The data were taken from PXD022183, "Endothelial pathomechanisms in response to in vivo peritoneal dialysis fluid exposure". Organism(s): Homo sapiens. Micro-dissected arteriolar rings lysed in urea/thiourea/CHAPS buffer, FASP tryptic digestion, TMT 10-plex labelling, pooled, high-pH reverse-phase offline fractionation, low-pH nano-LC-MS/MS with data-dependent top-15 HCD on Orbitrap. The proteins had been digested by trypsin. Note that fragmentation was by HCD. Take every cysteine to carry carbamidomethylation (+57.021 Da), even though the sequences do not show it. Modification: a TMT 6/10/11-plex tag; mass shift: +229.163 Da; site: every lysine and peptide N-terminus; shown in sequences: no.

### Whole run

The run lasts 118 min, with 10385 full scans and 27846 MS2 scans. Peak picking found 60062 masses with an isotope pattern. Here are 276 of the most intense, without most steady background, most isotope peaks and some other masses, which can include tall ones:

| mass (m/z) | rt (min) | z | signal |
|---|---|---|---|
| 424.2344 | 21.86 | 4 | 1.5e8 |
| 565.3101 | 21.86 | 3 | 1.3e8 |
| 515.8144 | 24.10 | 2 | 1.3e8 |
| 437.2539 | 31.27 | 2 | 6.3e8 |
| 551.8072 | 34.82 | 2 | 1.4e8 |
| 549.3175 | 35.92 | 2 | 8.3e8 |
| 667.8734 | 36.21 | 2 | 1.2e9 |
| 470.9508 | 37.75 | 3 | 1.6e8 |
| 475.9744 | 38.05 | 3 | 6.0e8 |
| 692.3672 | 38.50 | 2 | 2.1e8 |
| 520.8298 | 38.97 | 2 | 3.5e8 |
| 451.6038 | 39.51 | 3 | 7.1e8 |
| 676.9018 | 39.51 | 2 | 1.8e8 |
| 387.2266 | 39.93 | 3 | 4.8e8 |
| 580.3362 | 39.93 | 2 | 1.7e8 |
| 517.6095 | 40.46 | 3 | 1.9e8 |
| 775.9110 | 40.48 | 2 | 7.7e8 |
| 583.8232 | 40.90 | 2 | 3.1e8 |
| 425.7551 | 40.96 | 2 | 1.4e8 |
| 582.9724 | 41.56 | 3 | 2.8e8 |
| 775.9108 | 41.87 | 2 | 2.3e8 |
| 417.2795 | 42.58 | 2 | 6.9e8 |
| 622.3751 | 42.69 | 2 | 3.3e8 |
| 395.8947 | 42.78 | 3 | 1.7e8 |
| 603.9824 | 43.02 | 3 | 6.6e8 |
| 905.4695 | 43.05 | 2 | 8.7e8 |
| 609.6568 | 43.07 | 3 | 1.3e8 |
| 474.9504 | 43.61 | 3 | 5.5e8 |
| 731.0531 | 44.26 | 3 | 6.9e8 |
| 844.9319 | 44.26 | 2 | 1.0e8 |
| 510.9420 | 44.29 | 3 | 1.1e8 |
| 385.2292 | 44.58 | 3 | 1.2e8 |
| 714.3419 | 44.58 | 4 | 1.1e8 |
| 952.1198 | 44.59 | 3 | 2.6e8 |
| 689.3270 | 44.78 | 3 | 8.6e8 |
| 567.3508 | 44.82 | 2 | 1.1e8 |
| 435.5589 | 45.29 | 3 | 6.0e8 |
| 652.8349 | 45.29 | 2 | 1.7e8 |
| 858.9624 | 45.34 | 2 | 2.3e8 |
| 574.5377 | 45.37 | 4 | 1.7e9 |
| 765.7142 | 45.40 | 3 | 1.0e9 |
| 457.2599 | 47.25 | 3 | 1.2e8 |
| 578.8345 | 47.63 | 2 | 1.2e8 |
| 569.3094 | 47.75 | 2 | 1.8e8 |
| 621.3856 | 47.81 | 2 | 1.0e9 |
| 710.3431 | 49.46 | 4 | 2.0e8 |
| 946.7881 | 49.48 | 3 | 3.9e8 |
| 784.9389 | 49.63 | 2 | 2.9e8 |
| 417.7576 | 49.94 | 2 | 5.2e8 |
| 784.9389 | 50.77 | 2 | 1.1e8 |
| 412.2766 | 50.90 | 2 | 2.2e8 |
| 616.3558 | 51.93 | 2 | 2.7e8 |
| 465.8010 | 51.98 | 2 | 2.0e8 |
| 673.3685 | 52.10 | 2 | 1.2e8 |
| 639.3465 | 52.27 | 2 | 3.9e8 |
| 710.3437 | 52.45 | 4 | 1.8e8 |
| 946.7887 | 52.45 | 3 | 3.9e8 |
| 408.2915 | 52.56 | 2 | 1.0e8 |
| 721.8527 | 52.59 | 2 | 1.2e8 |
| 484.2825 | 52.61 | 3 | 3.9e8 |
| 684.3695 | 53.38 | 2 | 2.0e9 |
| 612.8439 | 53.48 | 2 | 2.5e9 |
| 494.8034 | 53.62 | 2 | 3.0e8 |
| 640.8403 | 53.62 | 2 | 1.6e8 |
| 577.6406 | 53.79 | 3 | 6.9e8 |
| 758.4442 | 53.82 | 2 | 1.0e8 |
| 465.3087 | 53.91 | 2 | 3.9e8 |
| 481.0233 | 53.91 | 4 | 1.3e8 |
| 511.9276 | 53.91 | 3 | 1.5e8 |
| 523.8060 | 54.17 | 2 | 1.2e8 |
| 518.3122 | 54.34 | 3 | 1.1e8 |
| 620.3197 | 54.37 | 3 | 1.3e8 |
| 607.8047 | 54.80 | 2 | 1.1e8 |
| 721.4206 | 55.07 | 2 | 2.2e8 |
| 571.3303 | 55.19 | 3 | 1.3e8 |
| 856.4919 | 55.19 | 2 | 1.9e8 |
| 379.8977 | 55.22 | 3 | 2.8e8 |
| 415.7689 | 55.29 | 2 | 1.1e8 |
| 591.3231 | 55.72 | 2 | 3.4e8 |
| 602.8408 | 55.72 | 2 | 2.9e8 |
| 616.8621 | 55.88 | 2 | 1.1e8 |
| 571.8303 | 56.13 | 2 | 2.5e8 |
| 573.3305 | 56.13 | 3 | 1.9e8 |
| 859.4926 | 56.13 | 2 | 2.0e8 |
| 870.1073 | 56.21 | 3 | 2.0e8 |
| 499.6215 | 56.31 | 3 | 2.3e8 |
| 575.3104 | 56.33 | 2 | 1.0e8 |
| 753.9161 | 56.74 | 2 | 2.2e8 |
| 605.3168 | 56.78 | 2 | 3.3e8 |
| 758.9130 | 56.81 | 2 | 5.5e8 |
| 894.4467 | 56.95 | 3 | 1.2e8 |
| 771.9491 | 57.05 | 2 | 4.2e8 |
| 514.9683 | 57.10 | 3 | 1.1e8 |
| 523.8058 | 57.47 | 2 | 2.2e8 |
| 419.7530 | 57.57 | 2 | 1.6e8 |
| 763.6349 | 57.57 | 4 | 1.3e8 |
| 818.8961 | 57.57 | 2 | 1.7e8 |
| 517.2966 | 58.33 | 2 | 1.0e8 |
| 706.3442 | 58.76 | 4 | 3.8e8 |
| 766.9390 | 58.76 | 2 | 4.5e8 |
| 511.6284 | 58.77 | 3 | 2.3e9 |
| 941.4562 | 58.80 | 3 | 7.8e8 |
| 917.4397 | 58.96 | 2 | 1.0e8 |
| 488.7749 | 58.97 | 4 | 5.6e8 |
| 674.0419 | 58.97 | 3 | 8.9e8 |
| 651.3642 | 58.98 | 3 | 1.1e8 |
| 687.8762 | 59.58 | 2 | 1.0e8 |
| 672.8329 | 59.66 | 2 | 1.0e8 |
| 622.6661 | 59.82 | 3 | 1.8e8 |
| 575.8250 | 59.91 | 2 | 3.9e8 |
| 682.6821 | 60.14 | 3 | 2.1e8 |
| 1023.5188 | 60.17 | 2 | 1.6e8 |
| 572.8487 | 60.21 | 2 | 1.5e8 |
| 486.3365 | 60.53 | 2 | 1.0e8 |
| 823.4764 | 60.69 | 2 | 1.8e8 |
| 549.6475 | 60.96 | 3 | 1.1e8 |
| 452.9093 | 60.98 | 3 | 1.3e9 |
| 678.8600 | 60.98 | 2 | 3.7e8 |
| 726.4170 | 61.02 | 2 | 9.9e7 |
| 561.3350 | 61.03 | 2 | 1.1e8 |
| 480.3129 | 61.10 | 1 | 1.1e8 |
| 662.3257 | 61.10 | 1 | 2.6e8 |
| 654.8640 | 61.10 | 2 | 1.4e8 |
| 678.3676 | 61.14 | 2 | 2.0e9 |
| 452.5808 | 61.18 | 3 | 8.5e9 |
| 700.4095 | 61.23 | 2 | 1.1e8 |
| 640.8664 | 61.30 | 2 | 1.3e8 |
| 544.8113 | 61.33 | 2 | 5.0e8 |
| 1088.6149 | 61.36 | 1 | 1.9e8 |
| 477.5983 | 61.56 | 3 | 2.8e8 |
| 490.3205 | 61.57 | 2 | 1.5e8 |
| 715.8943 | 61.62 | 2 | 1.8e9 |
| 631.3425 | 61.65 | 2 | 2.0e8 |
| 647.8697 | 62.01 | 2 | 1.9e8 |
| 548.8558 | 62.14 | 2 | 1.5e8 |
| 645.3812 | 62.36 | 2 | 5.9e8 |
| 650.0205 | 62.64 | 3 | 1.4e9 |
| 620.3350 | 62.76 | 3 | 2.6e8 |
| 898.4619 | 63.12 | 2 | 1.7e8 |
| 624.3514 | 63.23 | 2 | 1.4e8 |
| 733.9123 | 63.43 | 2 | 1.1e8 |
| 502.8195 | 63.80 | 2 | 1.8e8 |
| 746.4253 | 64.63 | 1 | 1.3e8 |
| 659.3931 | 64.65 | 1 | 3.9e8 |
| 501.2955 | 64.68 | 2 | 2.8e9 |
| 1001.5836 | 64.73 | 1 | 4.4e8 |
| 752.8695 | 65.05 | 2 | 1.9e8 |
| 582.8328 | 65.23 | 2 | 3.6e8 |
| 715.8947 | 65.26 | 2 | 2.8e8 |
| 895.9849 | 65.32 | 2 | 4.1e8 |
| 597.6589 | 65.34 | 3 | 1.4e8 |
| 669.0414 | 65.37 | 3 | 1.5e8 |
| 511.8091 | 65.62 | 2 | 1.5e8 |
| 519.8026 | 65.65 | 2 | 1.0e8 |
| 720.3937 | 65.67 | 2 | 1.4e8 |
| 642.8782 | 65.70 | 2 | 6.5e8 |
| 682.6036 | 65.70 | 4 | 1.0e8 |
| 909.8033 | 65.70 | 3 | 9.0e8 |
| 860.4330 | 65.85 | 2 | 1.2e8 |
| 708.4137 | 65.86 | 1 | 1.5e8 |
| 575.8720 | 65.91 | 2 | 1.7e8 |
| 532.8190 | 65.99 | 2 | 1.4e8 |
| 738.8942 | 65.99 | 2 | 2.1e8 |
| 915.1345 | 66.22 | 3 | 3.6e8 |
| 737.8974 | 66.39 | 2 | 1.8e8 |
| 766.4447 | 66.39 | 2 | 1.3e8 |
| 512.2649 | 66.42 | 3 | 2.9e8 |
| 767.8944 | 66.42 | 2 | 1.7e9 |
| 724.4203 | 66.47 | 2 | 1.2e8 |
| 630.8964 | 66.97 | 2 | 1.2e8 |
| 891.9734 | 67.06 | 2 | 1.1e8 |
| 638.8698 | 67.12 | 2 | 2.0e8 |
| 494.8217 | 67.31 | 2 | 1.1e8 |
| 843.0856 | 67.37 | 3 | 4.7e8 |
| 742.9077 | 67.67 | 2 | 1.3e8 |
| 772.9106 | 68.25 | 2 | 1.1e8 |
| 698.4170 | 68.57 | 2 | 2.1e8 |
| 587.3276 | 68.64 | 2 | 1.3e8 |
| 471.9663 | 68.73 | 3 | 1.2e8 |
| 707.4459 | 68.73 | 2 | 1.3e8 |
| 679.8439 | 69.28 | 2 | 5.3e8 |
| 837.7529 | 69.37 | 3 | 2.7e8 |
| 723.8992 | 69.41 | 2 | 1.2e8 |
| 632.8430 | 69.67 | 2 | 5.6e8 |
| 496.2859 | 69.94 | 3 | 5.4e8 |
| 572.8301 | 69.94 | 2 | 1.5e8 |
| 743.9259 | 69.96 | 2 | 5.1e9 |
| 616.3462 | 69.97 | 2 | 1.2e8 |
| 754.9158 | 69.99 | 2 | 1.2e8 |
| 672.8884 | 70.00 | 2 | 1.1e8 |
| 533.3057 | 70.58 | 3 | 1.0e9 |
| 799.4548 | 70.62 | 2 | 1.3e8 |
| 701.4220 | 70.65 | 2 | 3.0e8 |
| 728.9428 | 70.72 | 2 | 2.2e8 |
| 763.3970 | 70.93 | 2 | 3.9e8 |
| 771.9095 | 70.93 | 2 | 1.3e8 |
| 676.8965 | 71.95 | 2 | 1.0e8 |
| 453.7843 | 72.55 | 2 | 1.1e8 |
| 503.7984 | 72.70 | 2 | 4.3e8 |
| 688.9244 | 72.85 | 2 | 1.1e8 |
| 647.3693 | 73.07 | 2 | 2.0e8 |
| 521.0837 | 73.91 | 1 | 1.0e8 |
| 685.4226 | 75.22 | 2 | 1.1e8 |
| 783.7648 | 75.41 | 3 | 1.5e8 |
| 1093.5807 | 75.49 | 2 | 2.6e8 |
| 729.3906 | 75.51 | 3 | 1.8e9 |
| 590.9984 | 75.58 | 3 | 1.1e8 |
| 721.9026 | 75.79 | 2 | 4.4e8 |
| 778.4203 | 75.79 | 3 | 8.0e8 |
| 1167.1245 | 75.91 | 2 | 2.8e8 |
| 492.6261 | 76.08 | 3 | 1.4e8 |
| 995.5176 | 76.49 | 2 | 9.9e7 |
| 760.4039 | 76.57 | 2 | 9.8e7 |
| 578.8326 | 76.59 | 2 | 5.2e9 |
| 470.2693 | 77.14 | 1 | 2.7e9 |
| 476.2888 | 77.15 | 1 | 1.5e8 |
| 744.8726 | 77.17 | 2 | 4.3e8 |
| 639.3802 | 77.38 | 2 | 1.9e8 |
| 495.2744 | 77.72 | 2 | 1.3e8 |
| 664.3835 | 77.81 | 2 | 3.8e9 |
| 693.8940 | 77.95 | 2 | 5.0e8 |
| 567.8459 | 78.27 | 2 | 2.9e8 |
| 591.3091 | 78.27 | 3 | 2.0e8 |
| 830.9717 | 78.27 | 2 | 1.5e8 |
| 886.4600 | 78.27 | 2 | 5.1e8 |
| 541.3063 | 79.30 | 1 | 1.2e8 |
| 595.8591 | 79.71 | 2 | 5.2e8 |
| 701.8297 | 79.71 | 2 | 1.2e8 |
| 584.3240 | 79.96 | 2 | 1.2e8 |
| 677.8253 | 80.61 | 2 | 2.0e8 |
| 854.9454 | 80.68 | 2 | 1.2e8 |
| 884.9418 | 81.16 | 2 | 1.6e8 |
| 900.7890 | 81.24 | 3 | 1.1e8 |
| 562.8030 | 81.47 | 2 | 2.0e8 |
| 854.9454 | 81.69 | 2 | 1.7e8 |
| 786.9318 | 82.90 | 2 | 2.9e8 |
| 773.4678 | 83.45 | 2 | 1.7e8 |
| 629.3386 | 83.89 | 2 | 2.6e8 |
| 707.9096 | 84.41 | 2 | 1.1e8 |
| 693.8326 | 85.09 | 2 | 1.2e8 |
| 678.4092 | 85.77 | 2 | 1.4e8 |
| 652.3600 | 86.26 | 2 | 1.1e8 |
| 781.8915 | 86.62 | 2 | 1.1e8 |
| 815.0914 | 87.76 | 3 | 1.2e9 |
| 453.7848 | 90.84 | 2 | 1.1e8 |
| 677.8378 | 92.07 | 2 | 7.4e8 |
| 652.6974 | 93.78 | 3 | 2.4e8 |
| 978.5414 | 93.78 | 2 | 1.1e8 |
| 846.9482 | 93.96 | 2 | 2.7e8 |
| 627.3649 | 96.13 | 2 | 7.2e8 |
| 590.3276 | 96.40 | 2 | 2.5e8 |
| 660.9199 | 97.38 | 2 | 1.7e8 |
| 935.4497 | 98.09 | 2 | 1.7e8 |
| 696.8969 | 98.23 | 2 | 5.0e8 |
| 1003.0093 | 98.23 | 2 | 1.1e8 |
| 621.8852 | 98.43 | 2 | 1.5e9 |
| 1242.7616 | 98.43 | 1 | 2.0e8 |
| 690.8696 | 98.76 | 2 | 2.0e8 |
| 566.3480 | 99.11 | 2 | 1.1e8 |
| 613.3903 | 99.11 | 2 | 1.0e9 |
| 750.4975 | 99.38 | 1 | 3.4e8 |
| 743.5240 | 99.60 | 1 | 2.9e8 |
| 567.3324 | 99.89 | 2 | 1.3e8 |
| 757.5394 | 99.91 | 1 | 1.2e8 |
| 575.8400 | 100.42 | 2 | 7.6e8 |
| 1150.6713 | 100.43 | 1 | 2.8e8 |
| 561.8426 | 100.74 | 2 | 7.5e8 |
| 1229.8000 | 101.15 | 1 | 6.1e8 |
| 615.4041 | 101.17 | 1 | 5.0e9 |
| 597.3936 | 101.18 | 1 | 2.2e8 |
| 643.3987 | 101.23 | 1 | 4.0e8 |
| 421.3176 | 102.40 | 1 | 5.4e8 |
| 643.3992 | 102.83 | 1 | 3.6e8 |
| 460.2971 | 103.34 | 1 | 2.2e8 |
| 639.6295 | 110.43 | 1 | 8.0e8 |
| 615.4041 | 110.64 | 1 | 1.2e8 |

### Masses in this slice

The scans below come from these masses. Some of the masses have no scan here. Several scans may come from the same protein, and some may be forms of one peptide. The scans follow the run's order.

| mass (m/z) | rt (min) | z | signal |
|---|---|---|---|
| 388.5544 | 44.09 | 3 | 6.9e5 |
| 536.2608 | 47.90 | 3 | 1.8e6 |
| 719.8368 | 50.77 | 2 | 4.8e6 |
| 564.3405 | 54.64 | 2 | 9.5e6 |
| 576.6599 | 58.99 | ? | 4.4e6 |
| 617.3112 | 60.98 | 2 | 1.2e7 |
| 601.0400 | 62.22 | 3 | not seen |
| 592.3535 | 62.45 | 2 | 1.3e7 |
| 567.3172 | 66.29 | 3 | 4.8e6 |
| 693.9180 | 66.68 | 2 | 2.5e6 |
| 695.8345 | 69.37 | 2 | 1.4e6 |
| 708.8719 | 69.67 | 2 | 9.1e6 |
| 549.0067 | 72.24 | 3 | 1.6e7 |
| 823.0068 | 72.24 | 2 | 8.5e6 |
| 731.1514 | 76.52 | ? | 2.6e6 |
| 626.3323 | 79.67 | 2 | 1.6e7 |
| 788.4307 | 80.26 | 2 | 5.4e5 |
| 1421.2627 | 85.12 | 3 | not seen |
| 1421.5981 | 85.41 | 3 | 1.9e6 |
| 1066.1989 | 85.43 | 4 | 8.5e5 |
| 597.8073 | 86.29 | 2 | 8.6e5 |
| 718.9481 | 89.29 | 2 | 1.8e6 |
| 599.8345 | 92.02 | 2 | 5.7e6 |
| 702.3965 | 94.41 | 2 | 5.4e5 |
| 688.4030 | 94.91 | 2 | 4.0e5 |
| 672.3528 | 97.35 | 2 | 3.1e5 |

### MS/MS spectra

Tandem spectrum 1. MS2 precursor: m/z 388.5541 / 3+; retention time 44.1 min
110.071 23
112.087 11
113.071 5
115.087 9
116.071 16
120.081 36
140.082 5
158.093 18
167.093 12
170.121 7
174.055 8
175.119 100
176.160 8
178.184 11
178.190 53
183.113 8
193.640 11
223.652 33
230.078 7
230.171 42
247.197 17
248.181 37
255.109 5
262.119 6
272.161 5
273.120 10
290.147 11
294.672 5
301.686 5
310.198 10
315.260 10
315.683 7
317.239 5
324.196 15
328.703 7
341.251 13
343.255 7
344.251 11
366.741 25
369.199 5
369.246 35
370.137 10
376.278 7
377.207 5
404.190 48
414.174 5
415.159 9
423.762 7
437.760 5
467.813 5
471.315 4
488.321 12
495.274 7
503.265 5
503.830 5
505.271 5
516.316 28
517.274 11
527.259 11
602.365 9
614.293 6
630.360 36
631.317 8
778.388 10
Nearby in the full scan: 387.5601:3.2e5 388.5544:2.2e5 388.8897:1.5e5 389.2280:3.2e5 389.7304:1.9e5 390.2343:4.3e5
Top hit: RFNINDR
Match probability: 0.99
From: Transcription factor E3 (TFE3, P19532) (or a close relative)
Matched peaks:
  175.119 y1
  290.147 y2
  404.190 y3
  517.274 y4
  631.317 y5
  778.388 y6
  193.640 b1^2
  324.196 b3^2
  437.760 b5^2
  495.274 b6^2
  158.093 y1-17
  273.120 y2-17
  614.293 y5-17
  516.316 b2-17
  630.360 b3-17
  315.683 b3-17^2
  112.087 imm R-17
  120.081 imm F
  230.171 cleaved tag

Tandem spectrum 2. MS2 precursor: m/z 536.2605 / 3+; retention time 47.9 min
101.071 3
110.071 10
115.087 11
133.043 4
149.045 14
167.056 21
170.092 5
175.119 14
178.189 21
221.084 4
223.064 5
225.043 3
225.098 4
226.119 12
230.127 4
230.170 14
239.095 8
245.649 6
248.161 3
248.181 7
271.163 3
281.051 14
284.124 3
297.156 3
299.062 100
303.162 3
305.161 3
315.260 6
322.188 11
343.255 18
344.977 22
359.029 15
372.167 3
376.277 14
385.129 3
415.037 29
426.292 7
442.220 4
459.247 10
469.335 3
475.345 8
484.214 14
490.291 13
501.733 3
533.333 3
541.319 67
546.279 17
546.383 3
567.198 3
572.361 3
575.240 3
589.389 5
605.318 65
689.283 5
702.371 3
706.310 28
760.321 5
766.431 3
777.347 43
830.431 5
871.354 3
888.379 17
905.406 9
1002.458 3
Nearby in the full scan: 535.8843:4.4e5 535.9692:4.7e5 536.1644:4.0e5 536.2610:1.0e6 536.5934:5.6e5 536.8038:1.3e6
Top hit: LM[+15.9949]DPQACSHFR
Match probability: 0.99
From: Chymase (CMA1, P23946)
Matched peaks:
  175.119 y1
  322.188 y2
  459.247 y3
  230.127 y3^2
  546.279 y4
  706.310 y5
  777.347 y6
  905.406 y7
  1002.458 y8
  501.733 y8^2
  343.255 b1
  490.291 b2
  605.318 b3
  702.371 b4
  830.431 b5
  305.161 y2-17
  442.220 y3-17
  689.283 y5-17
  760.321 y6-17
  888.379 y7-17
  426.292 b2-64
  541.319 b3-64
  766.431 b5-64
  315.260 a1
  297.156 internal PQA
  372.167 internal SHF
  385.129 internal CSH
  101.071 imm Q
  110.071 imm H
  133.043 imm C(cam)
  230.170 cleaved tag

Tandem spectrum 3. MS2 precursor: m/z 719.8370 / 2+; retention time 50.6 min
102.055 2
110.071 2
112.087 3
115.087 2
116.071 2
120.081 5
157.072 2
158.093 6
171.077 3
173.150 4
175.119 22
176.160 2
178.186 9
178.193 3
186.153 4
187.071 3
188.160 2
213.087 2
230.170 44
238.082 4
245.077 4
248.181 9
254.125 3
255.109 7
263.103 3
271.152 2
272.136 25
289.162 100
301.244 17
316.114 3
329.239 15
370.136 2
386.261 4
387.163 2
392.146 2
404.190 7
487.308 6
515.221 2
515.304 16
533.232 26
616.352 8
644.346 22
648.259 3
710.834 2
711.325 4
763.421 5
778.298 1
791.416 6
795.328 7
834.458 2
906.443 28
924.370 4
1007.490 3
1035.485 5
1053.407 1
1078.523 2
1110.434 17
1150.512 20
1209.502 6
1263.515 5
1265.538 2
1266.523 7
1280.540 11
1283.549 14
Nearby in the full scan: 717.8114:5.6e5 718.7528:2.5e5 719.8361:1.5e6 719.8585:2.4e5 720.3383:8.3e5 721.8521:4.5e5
Top hit: VGEEFDEDNR
Match probability: 0.99
From: Retinoid-binding protein 7 (RBP7, Q96R05)
Matched peaks:
  175.119 y1
  289.162 y2
  404.190 y3
  533.232 y4
  648.259 y5
  795.328 y6
  924.370 y7
  1053.407 y8
  1110.434 y9
  329.239 b1
  386.261 b2
  515.304 b3
  644.346 b4
  791.416 b5
  906.443 b6
  1035.485 b7
  1150.512 b8
  158.093 y1-17
  271.152 y2-18
  272.136 y2-17
  387.163 y3-17
  515.221 y4-18
  778.298 y6-17
  301.244 a1
  487.308 a3
  616.352 a4
  763.421 a5
  1007.490 a7
  710.834 precursor-18^2
  711.325 precursor-17^2
  187.071 internal GE
  245.077 internal DE
  263.103 internal FD
  316.114 internal GEE
  392.146 internal EFD
  102.055 imm E
  112.087 imm R-17
  120.081 imm F
  230.170 cleaved tag

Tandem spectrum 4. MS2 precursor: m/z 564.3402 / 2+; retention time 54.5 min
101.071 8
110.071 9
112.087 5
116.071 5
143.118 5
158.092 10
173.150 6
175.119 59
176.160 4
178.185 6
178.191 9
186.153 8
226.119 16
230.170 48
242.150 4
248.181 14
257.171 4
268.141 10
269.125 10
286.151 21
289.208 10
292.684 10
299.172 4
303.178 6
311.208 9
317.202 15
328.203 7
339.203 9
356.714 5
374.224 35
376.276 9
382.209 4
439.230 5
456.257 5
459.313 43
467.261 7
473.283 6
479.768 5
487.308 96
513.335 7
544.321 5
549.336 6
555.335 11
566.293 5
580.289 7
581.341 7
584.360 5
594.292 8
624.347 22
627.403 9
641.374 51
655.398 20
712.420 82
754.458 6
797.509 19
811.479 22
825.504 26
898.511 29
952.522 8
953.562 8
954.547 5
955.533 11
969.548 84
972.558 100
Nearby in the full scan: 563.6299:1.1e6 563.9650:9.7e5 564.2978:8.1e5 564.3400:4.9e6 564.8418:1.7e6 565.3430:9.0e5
Top hit: SGLPAGLQR
Match probability: 0.99
From: Mitochondrial brown fat uncoupling protein 1 (UCP1, P25874)
Matched peaks:
  175.119 y1
  303.178 y2
  473.283 y4
  544.321 y5
  641.374 y6
  754.458 y7
  811.479 y8
  317.202 b1
  374.224 b2
  487.308 b3
  584.360 b4
  655.398 b5
  712.420 b6
  825.504 b7
  953.562 b8
  158.092 y1-17
  286.151 y2-17
  456.257 y4-17
  624.347 y6-17
  289.208 a1
  459.313 a3
  627.403 a5
  797.509 a7
  555.335 precursor-18^2
  226.119 internal PAG
  242.150 internal LQ
  299.172 internal GLQ
  339.203 internal GLPA
  467.261 internal PAGLQ
  101.071 imm Q
  112.087 imm R-17
  230.170 cleaved tag

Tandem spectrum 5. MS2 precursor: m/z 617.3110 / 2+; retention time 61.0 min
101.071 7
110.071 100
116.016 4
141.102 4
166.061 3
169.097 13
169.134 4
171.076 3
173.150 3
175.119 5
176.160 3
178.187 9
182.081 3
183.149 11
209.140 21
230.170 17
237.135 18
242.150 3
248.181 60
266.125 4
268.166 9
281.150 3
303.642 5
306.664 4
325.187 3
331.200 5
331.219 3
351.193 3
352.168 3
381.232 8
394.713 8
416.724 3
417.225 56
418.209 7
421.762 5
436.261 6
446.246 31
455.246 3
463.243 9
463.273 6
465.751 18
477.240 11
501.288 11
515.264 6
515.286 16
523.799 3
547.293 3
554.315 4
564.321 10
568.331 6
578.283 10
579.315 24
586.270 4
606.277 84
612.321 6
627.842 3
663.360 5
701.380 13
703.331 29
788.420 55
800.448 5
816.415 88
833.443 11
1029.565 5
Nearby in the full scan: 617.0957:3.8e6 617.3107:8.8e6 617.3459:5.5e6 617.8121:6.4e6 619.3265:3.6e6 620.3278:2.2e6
Top hit: TDCPIHVY
Match probability: 0.99
From: Collagen alpha-2(VI) chain (COL6A2, P12110)
Matched peaks:
  182.081 y1
  281.150 y2
  418.209 y3
  331.219 b1
  446.246 b2
  606.277 b3
  703.331 b4
  816.415 b5
  477.240 b6^2
  578.283 a3
  788.420 a5
  209.140 internal HV-28
  237.135 internal HV
  110.071 imm H
  230.170 cleaved tag

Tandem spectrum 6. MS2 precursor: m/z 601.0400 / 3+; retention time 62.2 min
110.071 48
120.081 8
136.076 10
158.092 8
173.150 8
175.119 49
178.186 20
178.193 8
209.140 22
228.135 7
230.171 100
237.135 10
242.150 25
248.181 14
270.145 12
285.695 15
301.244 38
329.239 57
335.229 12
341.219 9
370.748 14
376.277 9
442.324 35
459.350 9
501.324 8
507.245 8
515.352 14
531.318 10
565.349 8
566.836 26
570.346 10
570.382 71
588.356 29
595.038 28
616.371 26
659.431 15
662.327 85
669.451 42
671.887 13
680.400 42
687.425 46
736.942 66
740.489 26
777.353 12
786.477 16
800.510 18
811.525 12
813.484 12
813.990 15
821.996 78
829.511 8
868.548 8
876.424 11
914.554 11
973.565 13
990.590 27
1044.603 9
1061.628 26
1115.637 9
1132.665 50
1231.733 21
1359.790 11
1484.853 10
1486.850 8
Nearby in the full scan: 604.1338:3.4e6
Top hit: VIQVAAGSSNLKR
Match probability: 0.99
From: Aldehyde dehydrogenase, mitochondrial (ALDH2, P05091)
Matched peaks:
  175.119 y1
  990.590 y7
  1061.628 y8
  531.318 y8^2
  1132.665 y9
  566.836 y9^2
  1231.733 y10
  616.371 y10^2
  1359.790 y11
  680.400 y11^2
  736.942 y12^2
  329.239 b1
  442.324 b2
  570.382 b3
  669.451 b4
  740.489 b5
  811.525 b6
  868.548 b7
  158.092 y1-17
  515.352 y2-17
  829.511 y5-17
  973.565 y7-17
  1044.603 y8-17
  1115.637 y9-17
  671.887 y11-17^2
  301.244 a1
  595.038 precursor-18^3
  228.135 internal QV
  242.150 internal IQ
  341.219 internal IQV
  230.171 cleaved tag

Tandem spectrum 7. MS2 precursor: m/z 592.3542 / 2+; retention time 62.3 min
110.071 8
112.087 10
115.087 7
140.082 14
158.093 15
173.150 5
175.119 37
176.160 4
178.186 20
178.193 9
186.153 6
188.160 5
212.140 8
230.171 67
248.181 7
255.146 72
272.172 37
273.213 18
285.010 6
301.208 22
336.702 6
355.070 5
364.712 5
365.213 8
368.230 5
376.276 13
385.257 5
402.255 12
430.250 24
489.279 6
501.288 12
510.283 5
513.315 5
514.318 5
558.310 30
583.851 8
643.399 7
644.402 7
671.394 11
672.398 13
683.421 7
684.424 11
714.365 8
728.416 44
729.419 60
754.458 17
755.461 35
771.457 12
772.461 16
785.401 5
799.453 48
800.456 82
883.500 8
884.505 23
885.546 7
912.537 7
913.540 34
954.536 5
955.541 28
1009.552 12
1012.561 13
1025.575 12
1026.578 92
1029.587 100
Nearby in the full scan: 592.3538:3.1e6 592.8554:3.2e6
Top hit: AEAGLGALPR
Match probability: 0.99
From: Peroxisomal membrane protein 2 (PXMP2, Q9NR77)
Matched peaks:
  175.119 y1
  272.172 y2
  385.257 y3
  513.315 y5
  683.421 y7
  754.458 y8
  883.500 y9
  301.208 b1
  430.250 b2
  501.288 b3
  558.310 b4
  671.394 b5
  728.416 b6
  799.453 b7
  912.537 b8
  158.093 y1-17
  255.146 y2-17
  368.230 y3-17
  273.213 a1
  402.255 a2
  643.399 a5
  771.457 a7
  112.087 imm R-17
  230.171 cleaved tag

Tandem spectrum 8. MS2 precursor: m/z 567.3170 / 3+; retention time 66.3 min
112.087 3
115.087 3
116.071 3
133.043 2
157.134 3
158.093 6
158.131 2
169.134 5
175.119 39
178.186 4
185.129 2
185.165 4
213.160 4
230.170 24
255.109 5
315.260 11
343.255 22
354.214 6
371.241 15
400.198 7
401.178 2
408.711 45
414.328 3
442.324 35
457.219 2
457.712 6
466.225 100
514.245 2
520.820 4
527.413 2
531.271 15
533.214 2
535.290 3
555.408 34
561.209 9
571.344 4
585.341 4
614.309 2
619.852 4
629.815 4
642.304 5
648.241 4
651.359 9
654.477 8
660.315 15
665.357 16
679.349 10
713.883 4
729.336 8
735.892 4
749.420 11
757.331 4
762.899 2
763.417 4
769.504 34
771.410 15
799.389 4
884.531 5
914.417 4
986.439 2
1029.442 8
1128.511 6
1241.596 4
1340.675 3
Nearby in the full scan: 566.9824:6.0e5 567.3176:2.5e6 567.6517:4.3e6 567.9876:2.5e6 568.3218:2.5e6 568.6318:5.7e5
Top hit: IVLVDDRECPVR
Match probability: 0.99
From: Phosphoribosylformylglycinamidine synthase (PFAS, O15067)
Matched peaks:
  175.119 y1
  371.241 y3
  531.271 y4
  660.315 y5
  408.711 y6^2
  466.225 y7^2
  629.815 y10^2
  679.349 y11^2
  343.255 b1
  442.324 b2
  555.408 b3
  654.477 b4
  769.504 b5
  884.531 b6
  520.820 b7^2
  585.341 b8^2
  665.357 b9^2
  713.883 b10^2
  763.417 b11^2
  158.093 y1-17
  354.214 y3-17
  514.245 y4-17
  642.304 y5-18
  799.389 y6-17
  400.198 y6-17^2
  914.417 y7-17
  457.219 y7-18^2
  457.712 y7-17^2
  1029.442 y8-17
  1128.511 y9-17
  1241.596 y10-17
  1340.675 y11-17
  315.260 a1
  414.328 a2
  527.413 a3
  185.165 internal VL-28
  213.160 internal VL
  401.178 internal DRE
  561.209 internal DREC
  112.087 imm R-17
  133.043 imm C(cam)
  230.170 cleaved tag

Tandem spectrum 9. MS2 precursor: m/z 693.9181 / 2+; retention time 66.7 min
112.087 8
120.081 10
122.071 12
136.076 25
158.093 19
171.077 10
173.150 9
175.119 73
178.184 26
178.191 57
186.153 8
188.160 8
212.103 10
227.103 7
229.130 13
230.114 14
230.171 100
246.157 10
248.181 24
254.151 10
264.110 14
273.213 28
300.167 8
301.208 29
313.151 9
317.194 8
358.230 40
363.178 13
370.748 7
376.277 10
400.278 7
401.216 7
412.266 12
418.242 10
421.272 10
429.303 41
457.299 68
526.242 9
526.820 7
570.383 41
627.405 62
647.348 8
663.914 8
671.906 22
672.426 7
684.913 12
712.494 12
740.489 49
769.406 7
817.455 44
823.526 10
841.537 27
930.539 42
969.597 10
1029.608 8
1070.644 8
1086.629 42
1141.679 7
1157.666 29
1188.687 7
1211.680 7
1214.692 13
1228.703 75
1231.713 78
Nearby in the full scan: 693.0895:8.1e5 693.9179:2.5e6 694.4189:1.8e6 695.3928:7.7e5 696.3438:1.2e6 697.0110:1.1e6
Top hit: AGVIGLTQTAAR
Match probability: 0.99
From: (3R)-3-hydroxyacyl-CoA dehydrogenase (HSD17B8, Q92506)
Matched peaks:
  175.119 y1
  246.157 y2
  317.194 y3
  418.242 y4
  647.348 y6
  817.455 y8
  930.539 y9
  1029.608 y10
  1086.629 y11
  301.208 b1
  358.230 b2
  457.299 b3
  570.383 b4
  627.405 b5
  740.489 b6
  841.537 b7
  969.597 b8
  1070.644 b9
  1141.679 b10
  158.093 y1-17
  229.130 y2-17
  300.167 y3-17
  401.216 y4-17
  823.526 b7-18
  273.213 a1
  429.303 a3
  712.494 a6
  684.913 precursor-18^2
  212.103 internal TQ-18
  230.114 internal TQ
  112.087 imm R-17
  230.171 cleaved tag

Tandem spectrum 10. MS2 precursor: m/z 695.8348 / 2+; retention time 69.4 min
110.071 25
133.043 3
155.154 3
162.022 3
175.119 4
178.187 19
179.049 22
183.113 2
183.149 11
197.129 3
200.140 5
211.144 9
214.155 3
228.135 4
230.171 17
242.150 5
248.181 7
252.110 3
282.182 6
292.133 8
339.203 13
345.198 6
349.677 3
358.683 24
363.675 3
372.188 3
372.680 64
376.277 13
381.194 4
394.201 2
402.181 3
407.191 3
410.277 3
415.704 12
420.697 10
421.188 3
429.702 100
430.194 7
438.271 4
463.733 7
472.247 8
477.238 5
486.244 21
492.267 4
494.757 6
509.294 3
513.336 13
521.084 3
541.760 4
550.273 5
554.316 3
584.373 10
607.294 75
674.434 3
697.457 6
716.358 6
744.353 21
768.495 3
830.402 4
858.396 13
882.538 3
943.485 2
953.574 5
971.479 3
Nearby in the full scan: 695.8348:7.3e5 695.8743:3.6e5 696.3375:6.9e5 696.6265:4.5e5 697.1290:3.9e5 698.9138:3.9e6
Top hit: DFDHNLQLC
Match probability: 0.99
From: Chymase (CMA1, P23946)
Matched peaks:
  179.049 y1
  292.133 y2
  345.198 b1
  492.267 b2
  607.294 b3
  744.353 b4
  372.680 b4^2
  858.396 b5
  429.702 b5^2
  971.479 b6
  486.244 b6^2
  550.273 b7^2
  402.181 y3-18
  363.675 b4-18^2
  420.697 b5-18^2
  421.188 b5-17^2
  477.238 b6-18^2
  541.760 b7-17^2
  716.358 a4
  830.402 a5
  943.485 a6
  200.140 internal NL-28
  214.155 internal LQ-28
  228.135 internal NL
  242.150 internal LQ
  252.110 internal HN
  110.071 imm H
  133.043 imm C(cam)
  230.171 cleaved tag

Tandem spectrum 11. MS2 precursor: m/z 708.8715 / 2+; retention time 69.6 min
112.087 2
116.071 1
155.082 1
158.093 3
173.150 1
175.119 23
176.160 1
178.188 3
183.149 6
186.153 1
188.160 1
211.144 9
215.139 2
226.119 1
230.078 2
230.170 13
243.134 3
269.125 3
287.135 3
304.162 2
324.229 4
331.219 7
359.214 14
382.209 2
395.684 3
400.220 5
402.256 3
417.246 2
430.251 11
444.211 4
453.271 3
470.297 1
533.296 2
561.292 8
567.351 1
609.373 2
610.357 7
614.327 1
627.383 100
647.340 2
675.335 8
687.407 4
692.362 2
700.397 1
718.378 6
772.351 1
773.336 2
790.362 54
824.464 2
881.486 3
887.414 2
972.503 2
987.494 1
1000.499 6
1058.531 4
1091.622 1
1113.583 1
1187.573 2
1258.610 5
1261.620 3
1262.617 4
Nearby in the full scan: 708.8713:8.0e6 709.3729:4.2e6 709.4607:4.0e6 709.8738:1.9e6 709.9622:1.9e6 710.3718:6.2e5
Top hit: EAMNDPLLER
Match probability: 0.99
From: ATP-dependent RNA helicase DHX15 (DHX15, O43143)
Matched peaks:
  175.119 y1
  304.162 y2
  417.246 y3
  627.383 y5
  987.494 y8
  1058.531 y9
  359.214 b1
  430.251 b2
  561.292 b3
  675.335 b4
  790.362 b5
  887.414 b6
  1000.499 b7
  1113.583 b8
  158.093 y1-17
  287.135 y2-17
  400.220 y3-17
  609.373 y5-18
  610.357 y5-17
  772.351 b5-18
  773.336 b5-17
  331.219 a1
  402.256 a2
  533.296 a3
  647.340 a4
  972.503 a7
  183.149 internal PL-28
  211.144 internal PL
  215.139 internal LE-28
  230.078 internal ND
  243.134 internal LE
  324.229 internal PLL
  453.271 internal PLLE
  112.087 imm R-17
  230.170 cleaved tag

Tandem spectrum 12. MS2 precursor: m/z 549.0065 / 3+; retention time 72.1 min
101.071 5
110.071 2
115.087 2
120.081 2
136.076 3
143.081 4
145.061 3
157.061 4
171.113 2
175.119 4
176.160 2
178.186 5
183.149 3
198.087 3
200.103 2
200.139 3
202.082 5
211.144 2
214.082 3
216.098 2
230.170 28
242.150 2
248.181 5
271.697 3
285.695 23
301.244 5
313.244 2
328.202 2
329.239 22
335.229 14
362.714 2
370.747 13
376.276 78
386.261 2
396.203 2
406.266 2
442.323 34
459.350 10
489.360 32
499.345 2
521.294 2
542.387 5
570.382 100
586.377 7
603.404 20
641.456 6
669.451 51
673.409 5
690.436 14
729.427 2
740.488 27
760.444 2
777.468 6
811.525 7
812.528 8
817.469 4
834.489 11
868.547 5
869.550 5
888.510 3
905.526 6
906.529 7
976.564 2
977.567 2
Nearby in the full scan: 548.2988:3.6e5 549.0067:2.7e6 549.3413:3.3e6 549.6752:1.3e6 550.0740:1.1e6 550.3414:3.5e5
Compared with scan 6, this peptide measures about 156.10 Da lighter. The peaks in common include scan 6's b1, b2, b3, b4, b5, b6 and b7. Shifted by that mass: scan 6's y7 to 834.489 (y6 here), y8 to 905.526 (y7 here), y9 to 976.564 (y8 here).
Top hit: VIQVAAGSSNLK
Match probability: 0.99
From: Aldehyde dehydrogenase, mitochondrial (ALDH2, P05091)
Matched peaks:
  376.276 y1
  489.360 y2
  603.404 y3
  690.436 y4
  777.468 y5
  834.489 y6
  905.526 y7
  976.564 y8
  329.239 b1
  442.323 b2
  570.382 b3
  669.451 b4
  740.488 b5
  811.525 b6
  868.547 b7
  586.377 y3-17
  673.409 y4-17
  760.444 y5-17
  817.469 y6-17
  301.244 a1
  542.387 a3
  641.456 a4
  115.087 internal AA-28
  143.081 internal AA
  145.061 internal GS
  171.113 internal VA
  198.087 internal AGS-18
  200.103 internal AAG
  202.082 internal SN
  216.098 internal AGS
  242.150 internal IQ
  101.071 imm Q
  230.170 cleaved tag
  869.550 b7 iso1

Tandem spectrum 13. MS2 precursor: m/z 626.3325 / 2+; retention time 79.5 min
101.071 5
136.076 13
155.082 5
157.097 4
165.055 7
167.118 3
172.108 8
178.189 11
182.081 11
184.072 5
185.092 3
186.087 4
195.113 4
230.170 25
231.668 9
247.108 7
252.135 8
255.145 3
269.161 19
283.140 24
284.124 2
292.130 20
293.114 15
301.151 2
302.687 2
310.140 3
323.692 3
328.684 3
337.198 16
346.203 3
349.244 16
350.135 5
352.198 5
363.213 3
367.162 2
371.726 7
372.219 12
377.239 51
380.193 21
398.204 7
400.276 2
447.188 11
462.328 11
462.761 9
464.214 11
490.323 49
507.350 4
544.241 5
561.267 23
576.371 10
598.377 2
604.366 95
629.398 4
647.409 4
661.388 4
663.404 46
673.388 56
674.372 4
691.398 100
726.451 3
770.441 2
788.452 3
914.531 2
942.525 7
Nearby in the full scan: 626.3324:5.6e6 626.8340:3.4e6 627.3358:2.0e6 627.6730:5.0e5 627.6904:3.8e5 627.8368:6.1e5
Top hit: FINSPPGQY
Match probability: 0.99
From: Mitochondrial brown fat uncoupling protein 1 (UCP1, P25874)
Matched peaks:
  182.081 y1
  310.140 y2
  367.162 y3
  464.214 y4
  561.267 y5
  377.239 b1
  490.323 b2
  604.366 b3
  691.398 b4
  788.452 b5
  942.525 b7
  292.130 y2-18
  293.114 y2-17
  350.135 y3-17
  447.188 y4-17
  544.241 y5-17
  673.388 b4-18
  674.372 b4-17
  770.441 b5-18
  349.244 a1
  462.328 a2
  576.371 a3
  663.404 a4
  914.531 a7
  155.082 internal PG
  157.097 internal SP-28
  167.118 internal PP-28
  185.092 internal SP
  186.087 internal GQ
  195.113 internal PP
  252.135 internal PPG
  283.140 internal PGQ
  380.193 internal PPGQ
  101.071 imm Q
  136.076 imm Y
  230.170 cleaved tag

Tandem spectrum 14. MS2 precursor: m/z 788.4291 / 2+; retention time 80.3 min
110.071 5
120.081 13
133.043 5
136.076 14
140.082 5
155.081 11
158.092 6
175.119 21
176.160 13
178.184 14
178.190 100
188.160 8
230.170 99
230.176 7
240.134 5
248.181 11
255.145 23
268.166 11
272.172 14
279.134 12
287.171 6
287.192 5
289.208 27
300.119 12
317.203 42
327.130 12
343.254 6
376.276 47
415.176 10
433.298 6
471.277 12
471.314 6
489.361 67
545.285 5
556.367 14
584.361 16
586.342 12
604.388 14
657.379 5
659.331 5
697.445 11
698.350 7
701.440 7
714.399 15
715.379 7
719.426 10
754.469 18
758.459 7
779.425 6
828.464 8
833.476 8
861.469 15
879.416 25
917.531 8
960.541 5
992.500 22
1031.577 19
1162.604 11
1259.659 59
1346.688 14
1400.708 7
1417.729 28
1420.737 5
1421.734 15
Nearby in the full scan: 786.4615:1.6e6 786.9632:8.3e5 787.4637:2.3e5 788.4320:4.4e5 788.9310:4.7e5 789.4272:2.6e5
Top hit: SPGILGYNICPR
Match probability: 0.99
From: Isoform 2 of Synaptopodin (SYNPO, Q8N3V7-2)
Matched peaks:
  175.119 y1
  272.172 y2
  545.285 y4
  659.331 y5
  879.416 y7
  992.500 y8
  1162.604 y10
  1259.659 y11
  317.203 b1
  471.277 b3
  584.361 b4
  697.445 b5
  754.469 b6
  917.531 b7
  1031.577 b8
  158.092 y1-17
  255.145 y2-17
  415.176 y3-17
  289.208 a1
  556.367 a4
  779.425 precursor-18^2
  268.166 internal PGI
  133.043 imm C(cam)
  136.076 imm Y
  230.170 cleaved tag

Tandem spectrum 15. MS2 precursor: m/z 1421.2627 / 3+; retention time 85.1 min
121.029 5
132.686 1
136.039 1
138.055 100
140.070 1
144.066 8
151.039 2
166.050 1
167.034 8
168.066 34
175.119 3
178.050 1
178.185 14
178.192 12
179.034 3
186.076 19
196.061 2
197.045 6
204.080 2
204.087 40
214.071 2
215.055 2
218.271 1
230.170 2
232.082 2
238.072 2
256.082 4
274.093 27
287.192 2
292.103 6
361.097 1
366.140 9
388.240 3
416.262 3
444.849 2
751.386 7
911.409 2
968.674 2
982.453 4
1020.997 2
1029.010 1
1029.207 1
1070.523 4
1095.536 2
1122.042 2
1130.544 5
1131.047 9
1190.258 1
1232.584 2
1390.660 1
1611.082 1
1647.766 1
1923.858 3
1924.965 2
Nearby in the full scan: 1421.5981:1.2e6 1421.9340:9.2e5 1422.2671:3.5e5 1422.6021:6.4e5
Top hit: GTFTDCALAN[+2204.7724]MTEQIR
Match probability: 0.90
From: Collagen alpha-2(VI) chain (COL6A2, P12110)
Matched peaks:
  175.119 y1
  416.262 y3
  287.192 b1
  388.240 b2
  751.386 b5
  911.409 b6
  982.453 b7
  1095.536 b8
  138.055 oxonium HexNAc fragment
  144.066 oxonium HexNAc fragment
  168.066 oxonium HexNAc-2H2O
  186.076 oxonium HexNAc-H2O
  204.087 oxonium HexNAc
  274.093 oxonium NeuAc-H2O
  292.103 oxonium NeuAc
  366.140 oxonium HexHexNAc
  1029.010 Y0^2
  1130.544 Y1^2
  230.170 cleaved tag
  1131.047 Y1^2 iso1

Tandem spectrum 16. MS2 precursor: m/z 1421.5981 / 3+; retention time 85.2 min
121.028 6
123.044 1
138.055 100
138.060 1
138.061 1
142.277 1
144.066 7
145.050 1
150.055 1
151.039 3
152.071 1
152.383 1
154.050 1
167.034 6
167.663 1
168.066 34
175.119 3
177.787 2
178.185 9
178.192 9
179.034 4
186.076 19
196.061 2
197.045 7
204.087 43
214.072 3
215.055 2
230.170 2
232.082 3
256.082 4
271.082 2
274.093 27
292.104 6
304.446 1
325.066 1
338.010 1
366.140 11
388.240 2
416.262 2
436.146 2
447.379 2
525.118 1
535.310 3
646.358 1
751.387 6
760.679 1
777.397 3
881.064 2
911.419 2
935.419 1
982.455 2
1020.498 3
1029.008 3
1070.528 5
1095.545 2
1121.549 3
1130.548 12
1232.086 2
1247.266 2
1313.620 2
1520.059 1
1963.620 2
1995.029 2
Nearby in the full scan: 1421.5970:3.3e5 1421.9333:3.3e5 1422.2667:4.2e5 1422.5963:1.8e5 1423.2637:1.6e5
Top hit: GTFTDCALAN[+2204.7724]MTEQIR at M+1
Match probability: 0.90
From: Collagen alpha-2(VI) chain (COL6A2, P12110)
Matched peaks:
  175.119 y1
  416.262 y3
  646.358 y5
  777.397 y6
  388.240 b2
  535.310 b3
  751.387 b5
  911.419 b6
  982.455 b7
  1095.545 b8
  138.055 oxonium HexNAc fragment
  144.066 oxonium HexNAc fragment
  168.066 oxonium HexNAc-2H2O
  186.076 oxonium HexNAc-H2O
  204.087 oxonium HexNAc
  274.093 oxonium NeuAc-H2O
  292.104 oxonium NeuAc
  366.140 oxonium HexHexNAc
  1029.008 Y0^2
  1130.548 Y1^2
  1232.086 Y2^2
  230.170 cleaved tag

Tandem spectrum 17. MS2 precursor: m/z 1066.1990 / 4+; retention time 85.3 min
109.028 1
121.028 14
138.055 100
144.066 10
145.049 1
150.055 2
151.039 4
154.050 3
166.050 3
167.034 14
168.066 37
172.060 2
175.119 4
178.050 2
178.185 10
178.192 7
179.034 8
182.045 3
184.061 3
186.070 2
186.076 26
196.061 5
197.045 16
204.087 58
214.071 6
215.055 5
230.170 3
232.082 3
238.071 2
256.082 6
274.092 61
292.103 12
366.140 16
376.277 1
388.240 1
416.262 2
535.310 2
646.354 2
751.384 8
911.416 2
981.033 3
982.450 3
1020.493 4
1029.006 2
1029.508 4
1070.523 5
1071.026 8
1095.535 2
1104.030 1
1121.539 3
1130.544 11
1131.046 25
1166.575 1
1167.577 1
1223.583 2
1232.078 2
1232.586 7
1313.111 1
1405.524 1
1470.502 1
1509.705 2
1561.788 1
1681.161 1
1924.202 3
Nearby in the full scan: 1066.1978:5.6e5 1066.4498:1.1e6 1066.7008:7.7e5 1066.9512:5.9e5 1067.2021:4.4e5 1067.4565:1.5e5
Top hit: GTFTDCALAN[+2204.7724]MTEQIR
Match probability: 0.90
From: Collagen alpha-2(VI) chain (COL6A2, P12110)
Matched peaks:
  175.119 y1
  416.262 y3
  646.354 y5
  388.240 b2
  535.310 b3
  751.384 b5
  911.416 b6
  982.450 b7
  1095.535 b8
  1166.575 b9
  138.055 oxonium HexNAc fragment
  144.066 oxonium HexNAc fragment
  168.066 oxonium HexNAc-2H2O
  186.076 oxonium HexNAc-H2O
  204.087 oxonium HexNAc
  274.092 oxonium NeuAc-H2O
  292.103 oxonium NeuAc
  366.140 oxonium HexHexNAc
  1029.006 Y0^2
  1130.544 Y1^2
  1232.078 Y2^2
  1313.111 Y3^2
  230.170 cleaved tag
  1029.508 Y0^2 iso1
  1131.046 Y1^2 iso1
  1167.577 b9 iso1

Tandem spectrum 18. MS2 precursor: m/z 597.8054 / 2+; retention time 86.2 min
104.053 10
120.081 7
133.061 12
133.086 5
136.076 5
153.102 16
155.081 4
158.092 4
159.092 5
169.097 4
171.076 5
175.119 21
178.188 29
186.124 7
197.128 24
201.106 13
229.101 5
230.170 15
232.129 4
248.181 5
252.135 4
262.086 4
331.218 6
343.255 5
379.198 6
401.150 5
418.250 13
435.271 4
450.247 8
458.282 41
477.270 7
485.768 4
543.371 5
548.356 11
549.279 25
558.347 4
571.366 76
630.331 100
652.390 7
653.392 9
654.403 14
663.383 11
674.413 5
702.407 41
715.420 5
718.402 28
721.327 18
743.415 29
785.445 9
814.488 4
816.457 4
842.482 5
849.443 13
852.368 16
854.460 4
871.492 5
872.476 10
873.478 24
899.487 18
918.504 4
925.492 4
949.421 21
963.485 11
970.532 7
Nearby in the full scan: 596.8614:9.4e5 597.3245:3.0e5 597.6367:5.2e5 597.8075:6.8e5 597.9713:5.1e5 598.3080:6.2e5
Top hit: LDLMM[+15.9949]NVN
Match probability: 0.80
Alternatives: LDLM[+15.9949]MNVN, probability 0.20
The fragments leave the site open.
From: Hydroxysteroid dehydrogenase-like protein 2 (HSDL2, Q6YN16)
Matched peaks under the best match:
  133.061 y1
  232.129 y2
  852.368 y7
  343.255 b1
  458.282 b2
  571.366 b3
  702.407 b4
  849.443 b5
  963.485 b6
  785.445 b5-64
  899.487 b6-64
  543.371 a3
  674.413 a4
  104.053 imm M
  230.170 cleaved tag

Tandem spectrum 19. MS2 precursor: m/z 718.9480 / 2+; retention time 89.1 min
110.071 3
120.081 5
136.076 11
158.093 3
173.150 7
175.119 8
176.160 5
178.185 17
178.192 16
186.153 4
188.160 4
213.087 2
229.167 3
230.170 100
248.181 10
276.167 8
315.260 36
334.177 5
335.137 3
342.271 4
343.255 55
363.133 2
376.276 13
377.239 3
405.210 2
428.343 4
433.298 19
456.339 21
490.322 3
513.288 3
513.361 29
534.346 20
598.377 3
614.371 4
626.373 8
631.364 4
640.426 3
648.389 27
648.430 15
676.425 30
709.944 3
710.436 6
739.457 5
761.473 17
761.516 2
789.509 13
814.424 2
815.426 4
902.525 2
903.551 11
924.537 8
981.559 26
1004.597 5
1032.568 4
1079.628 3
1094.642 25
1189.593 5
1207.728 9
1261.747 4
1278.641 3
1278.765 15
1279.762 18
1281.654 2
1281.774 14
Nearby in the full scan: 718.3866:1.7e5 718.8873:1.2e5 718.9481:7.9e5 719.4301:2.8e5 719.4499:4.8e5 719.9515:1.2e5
Top hit: ILGYINTGK
Match probability: 0.99
From: Aldehyde dehydrogenase, mitochondrial (ALDH2, P05091)
Matched peaks:
  376.276 y1
  433.298 y2
  534.346 y3
  648.389 y4
  761.473 y5
  924.537 y6
  981.559 y7
  1094.642 y8
  343.255 b1
  456.339 b2
  513.361 b3
  676.425 b4
  789.509 b5
  903.551 b6
  1004.597 b7
  631.364 y4-17
  315.260 a1
  428.343 a2
  648.430 a4
  761.516 a5
  709.944 precursor-18^2
  710.436 precursor-17^2
  334.177 internal LGY
  136.076 imm Y
  230.170 cleaved tag

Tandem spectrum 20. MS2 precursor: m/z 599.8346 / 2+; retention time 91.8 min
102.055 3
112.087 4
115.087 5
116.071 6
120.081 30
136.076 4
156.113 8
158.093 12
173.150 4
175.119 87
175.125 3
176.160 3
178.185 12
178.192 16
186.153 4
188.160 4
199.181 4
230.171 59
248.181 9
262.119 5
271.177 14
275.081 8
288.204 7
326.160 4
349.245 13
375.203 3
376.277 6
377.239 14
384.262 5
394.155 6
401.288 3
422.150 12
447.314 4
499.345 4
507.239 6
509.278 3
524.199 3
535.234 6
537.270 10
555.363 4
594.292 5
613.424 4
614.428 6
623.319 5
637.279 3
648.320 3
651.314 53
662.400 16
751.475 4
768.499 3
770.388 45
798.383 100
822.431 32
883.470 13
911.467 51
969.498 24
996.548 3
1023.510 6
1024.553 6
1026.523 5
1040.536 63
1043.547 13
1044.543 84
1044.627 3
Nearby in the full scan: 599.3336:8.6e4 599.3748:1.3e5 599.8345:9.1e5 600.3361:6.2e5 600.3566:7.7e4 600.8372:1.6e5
Top hit: FCGGFLIR
Match probability: 0.99
From: Chymase (CMA1, P23946)
Matched peaks:
  175.119 y1
  288.204 y2
  401.288 y3
  662.400 y6
  822.431 y7
  377.239 b1
  537.270 b2
  594.292 b3
  651.314 b4
  798.383 b5
  911.467 b6
  1024.553 b7
  158.093 y1-17
  271.177 y2-17
  384.262 y3-17
  349.245 a1
  509.278 a2
  623.319 a4
  770.388 a5
  883.470 a6
  262.119 internal GGF
  275.081 internal CGG
  375.203 internal GGFL
  422.150 internal CGGF
  112.087 imm R-17
  120.081 imm F
  230.171 cleaved tag

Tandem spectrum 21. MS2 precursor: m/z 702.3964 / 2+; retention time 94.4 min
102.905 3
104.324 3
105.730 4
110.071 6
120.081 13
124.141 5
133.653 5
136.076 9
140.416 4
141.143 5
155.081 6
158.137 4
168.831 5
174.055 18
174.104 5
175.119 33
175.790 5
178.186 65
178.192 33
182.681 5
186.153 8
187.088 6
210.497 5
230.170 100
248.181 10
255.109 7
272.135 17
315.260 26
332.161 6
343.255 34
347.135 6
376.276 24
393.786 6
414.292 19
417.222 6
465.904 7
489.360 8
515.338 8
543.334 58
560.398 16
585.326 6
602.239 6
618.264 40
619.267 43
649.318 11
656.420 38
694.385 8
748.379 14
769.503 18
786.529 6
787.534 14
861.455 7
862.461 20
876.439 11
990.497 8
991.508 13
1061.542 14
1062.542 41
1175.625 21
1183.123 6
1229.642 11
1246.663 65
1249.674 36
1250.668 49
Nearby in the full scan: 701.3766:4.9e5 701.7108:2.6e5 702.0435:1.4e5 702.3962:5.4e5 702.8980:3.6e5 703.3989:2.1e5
Top hit: LAEIIW[+31.9898]QNR
Match probability: 0.90
From: Signal transducer and activator of transcription 5A (STAT5A, P42229) (or a close relative)
Matched peaks:
  175.119 y1
  417.222 y3
  748.379 y5
  861.455 y6
  990.497 y7
  1061.542 y8
  343.255 b1
  414.292 b2
  543.334 b3
  656.420 b4
  769.503 b5
  272.135 y2-17
  618.264 y4-17
  315.260 a1
  515.338 a3
  230.170 cleaved tag

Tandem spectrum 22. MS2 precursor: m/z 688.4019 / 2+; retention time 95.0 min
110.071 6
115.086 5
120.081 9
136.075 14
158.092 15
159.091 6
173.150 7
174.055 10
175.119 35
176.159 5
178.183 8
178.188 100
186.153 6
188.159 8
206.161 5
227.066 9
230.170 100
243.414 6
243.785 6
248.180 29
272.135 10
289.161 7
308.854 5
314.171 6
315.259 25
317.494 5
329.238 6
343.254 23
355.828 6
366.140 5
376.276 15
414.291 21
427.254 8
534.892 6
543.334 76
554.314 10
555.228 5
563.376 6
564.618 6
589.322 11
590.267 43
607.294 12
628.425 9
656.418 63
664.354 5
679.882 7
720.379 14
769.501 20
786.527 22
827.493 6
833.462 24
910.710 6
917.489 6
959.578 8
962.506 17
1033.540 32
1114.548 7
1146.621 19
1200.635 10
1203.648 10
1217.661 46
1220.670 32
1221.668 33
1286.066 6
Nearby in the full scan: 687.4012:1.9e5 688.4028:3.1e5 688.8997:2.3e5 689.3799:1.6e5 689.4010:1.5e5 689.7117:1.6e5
Compared with scan 21, the neutral mass is about 27.99 Da lighter. The peaks in common include that scan's b1, b2, b3, b4, b5 and y1. Shifted by that mass: that scan's y5 to 720.379, y6 to 833.462, y7 to 962.506, y8 to 1033.540.
Top hit: LAEIIW[+3.9949]QNR
Match probability: 0.90
From: Signal transducer and activator of transcription 5A (STAT5A, P42229) (or a close relative)
Matched peaks:
  175.119 y1
  289.161 y2
  607.294 y4
  720.379 y5
  833.462 y6
  962.506 y7
  1033.540 y8
  343.254 b1
  414.291 b2
  543.334 b3
  656.418 b4
  769.501 b5
  959.578 b6
  158.092 y1-17
  272.135 y2-17
  590.267 y4-17
  315.259 a1
  628.425 a4
  679.882 precursor-17^2
  314.171 internal AEI
  427.254 internal AEII
  159.091 imm W
  230.170 cleaved tag

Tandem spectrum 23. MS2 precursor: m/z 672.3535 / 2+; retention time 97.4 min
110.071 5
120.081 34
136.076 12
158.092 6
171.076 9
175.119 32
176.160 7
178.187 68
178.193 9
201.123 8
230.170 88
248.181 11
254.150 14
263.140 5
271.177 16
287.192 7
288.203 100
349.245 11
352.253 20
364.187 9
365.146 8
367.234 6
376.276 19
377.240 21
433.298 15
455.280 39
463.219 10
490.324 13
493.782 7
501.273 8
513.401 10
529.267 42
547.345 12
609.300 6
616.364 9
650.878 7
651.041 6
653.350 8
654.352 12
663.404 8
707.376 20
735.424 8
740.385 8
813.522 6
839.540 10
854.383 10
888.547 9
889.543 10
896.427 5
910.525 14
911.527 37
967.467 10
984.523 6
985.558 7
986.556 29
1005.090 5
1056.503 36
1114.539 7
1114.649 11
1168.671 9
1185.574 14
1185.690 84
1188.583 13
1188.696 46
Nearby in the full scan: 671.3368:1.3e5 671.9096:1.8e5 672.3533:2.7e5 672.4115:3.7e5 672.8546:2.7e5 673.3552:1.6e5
Top hit: FLGCFSDLR
Match probability: 0.99
From: WD repeat and FYVE domain-containing protein 3 (WDFY3, Q8IZQ1)
Matched peaks:
  175.119 y1
  288.203 y2
  854.383 y7
  967.467 y8
  377.240 b1
  490.324 b2
  547.345 b3
  707.376 b4
  1056.503 b7
  158.092 y1-17
  271.177 y2-17
  349.245 a1
  463.219 internal FSDL
  120.081 imm F
  230.170 cleaved tag

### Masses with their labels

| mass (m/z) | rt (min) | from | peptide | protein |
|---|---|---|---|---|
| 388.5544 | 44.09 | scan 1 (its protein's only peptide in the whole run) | RFNINDR | TFE3 (or a close relative) (rests on one peptide) |
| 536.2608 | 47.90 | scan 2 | LM[+15.9949]DPQACSHFR | CMA1 |
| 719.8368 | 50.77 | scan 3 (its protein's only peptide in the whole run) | VGEEFDEDNR | RBP7 (rests on one peptide) |
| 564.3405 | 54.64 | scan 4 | SGLPAGLQR | UCP1 |
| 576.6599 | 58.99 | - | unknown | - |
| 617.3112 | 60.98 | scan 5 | TDCPIHVY | COL6A2 |
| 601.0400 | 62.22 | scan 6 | VIQVAAGSSNLKR | ALDH2 |
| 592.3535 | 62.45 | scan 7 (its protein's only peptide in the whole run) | AEAGLGALPR | PXMP2 (rests on one peptide) |
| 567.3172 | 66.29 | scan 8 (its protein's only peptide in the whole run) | IVLVDDRECPVR | PFAS (rests on one peptide) |
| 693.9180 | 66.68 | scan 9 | AGVIGLTQTAAR | HSD17B8 |
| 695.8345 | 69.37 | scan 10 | DFDHNLQLC | CMA1 |
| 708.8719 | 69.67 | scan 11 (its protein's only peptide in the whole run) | EAMNDPLLER | DHX15 (rests on one peptide) |
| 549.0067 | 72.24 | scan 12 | VIQVAAGSSNLK | ALDH2 |
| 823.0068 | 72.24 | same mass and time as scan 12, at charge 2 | VIQVAAGSSNLK | ALDH2 |
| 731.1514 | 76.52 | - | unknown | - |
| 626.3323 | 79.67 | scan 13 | FINSPPGQY | UCP1 |
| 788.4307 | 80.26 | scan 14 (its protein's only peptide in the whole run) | SPGILGYNICPR | SYNPO (rests on one peptide) |
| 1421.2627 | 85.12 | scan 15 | GTFTDCALAN[+2204.7724]MTEQIR | COL6A2 |
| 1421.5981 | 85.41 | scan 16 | GTFTDCALAN[+2204.7724]MTEQIR at M+1 | COL6A2 |
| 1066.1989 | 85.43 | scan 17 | GTFTDCALAN[+2204.7724]MTEQIR | COL6A2 |
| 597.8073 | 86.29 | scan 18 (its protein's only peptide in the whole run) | LDLMM[+15.9949]NVN (site uncertain) | HSDL2 (rests on one peptide) |
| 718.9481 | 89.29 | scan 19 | ILGYINTGK | ALDH2 |
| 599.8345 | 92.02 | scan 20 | FCGGFLIR | CMA1 |
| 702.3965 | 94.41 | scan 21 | LAEIIW[+31.9898]QNR | STAT5A (or a close relative) |
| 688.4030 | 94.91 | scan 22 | LAEIIW[+3.9949]QNR | STAT5A (or a close relative) |
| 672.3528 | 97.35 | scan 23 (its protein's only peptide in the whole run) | FLGCFSDLR | WDFY3 (rests on one peptide) |

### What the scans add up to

- Scans 2, 10 and 20: 3 peptides of Chymase (CMA1, P23946). These scans cover residues 50-57 and 169-188 of its 247 residues.
- Scans 4 and 13: 2 peptides of Mitochondrial brown fat uncoupling protein 1 (UCP1, P25874). These scans cover residues 76-84 and 240-248 of its 307 residues.
- Scans 5, 15, 16 and 17: 2 peptides of Collagen alpha-2(VI) chain (COL6A2, P12110). These scans cover residues 41-48 and 131-146 of its 1019 residues.
- Scans 6, 12 and 19: 3 peptides of Aldehyde dehydrogenase, mitochondrial (ALDH2, P05091). These scans cover residues 269-281 and 370-378 of its 517 residues.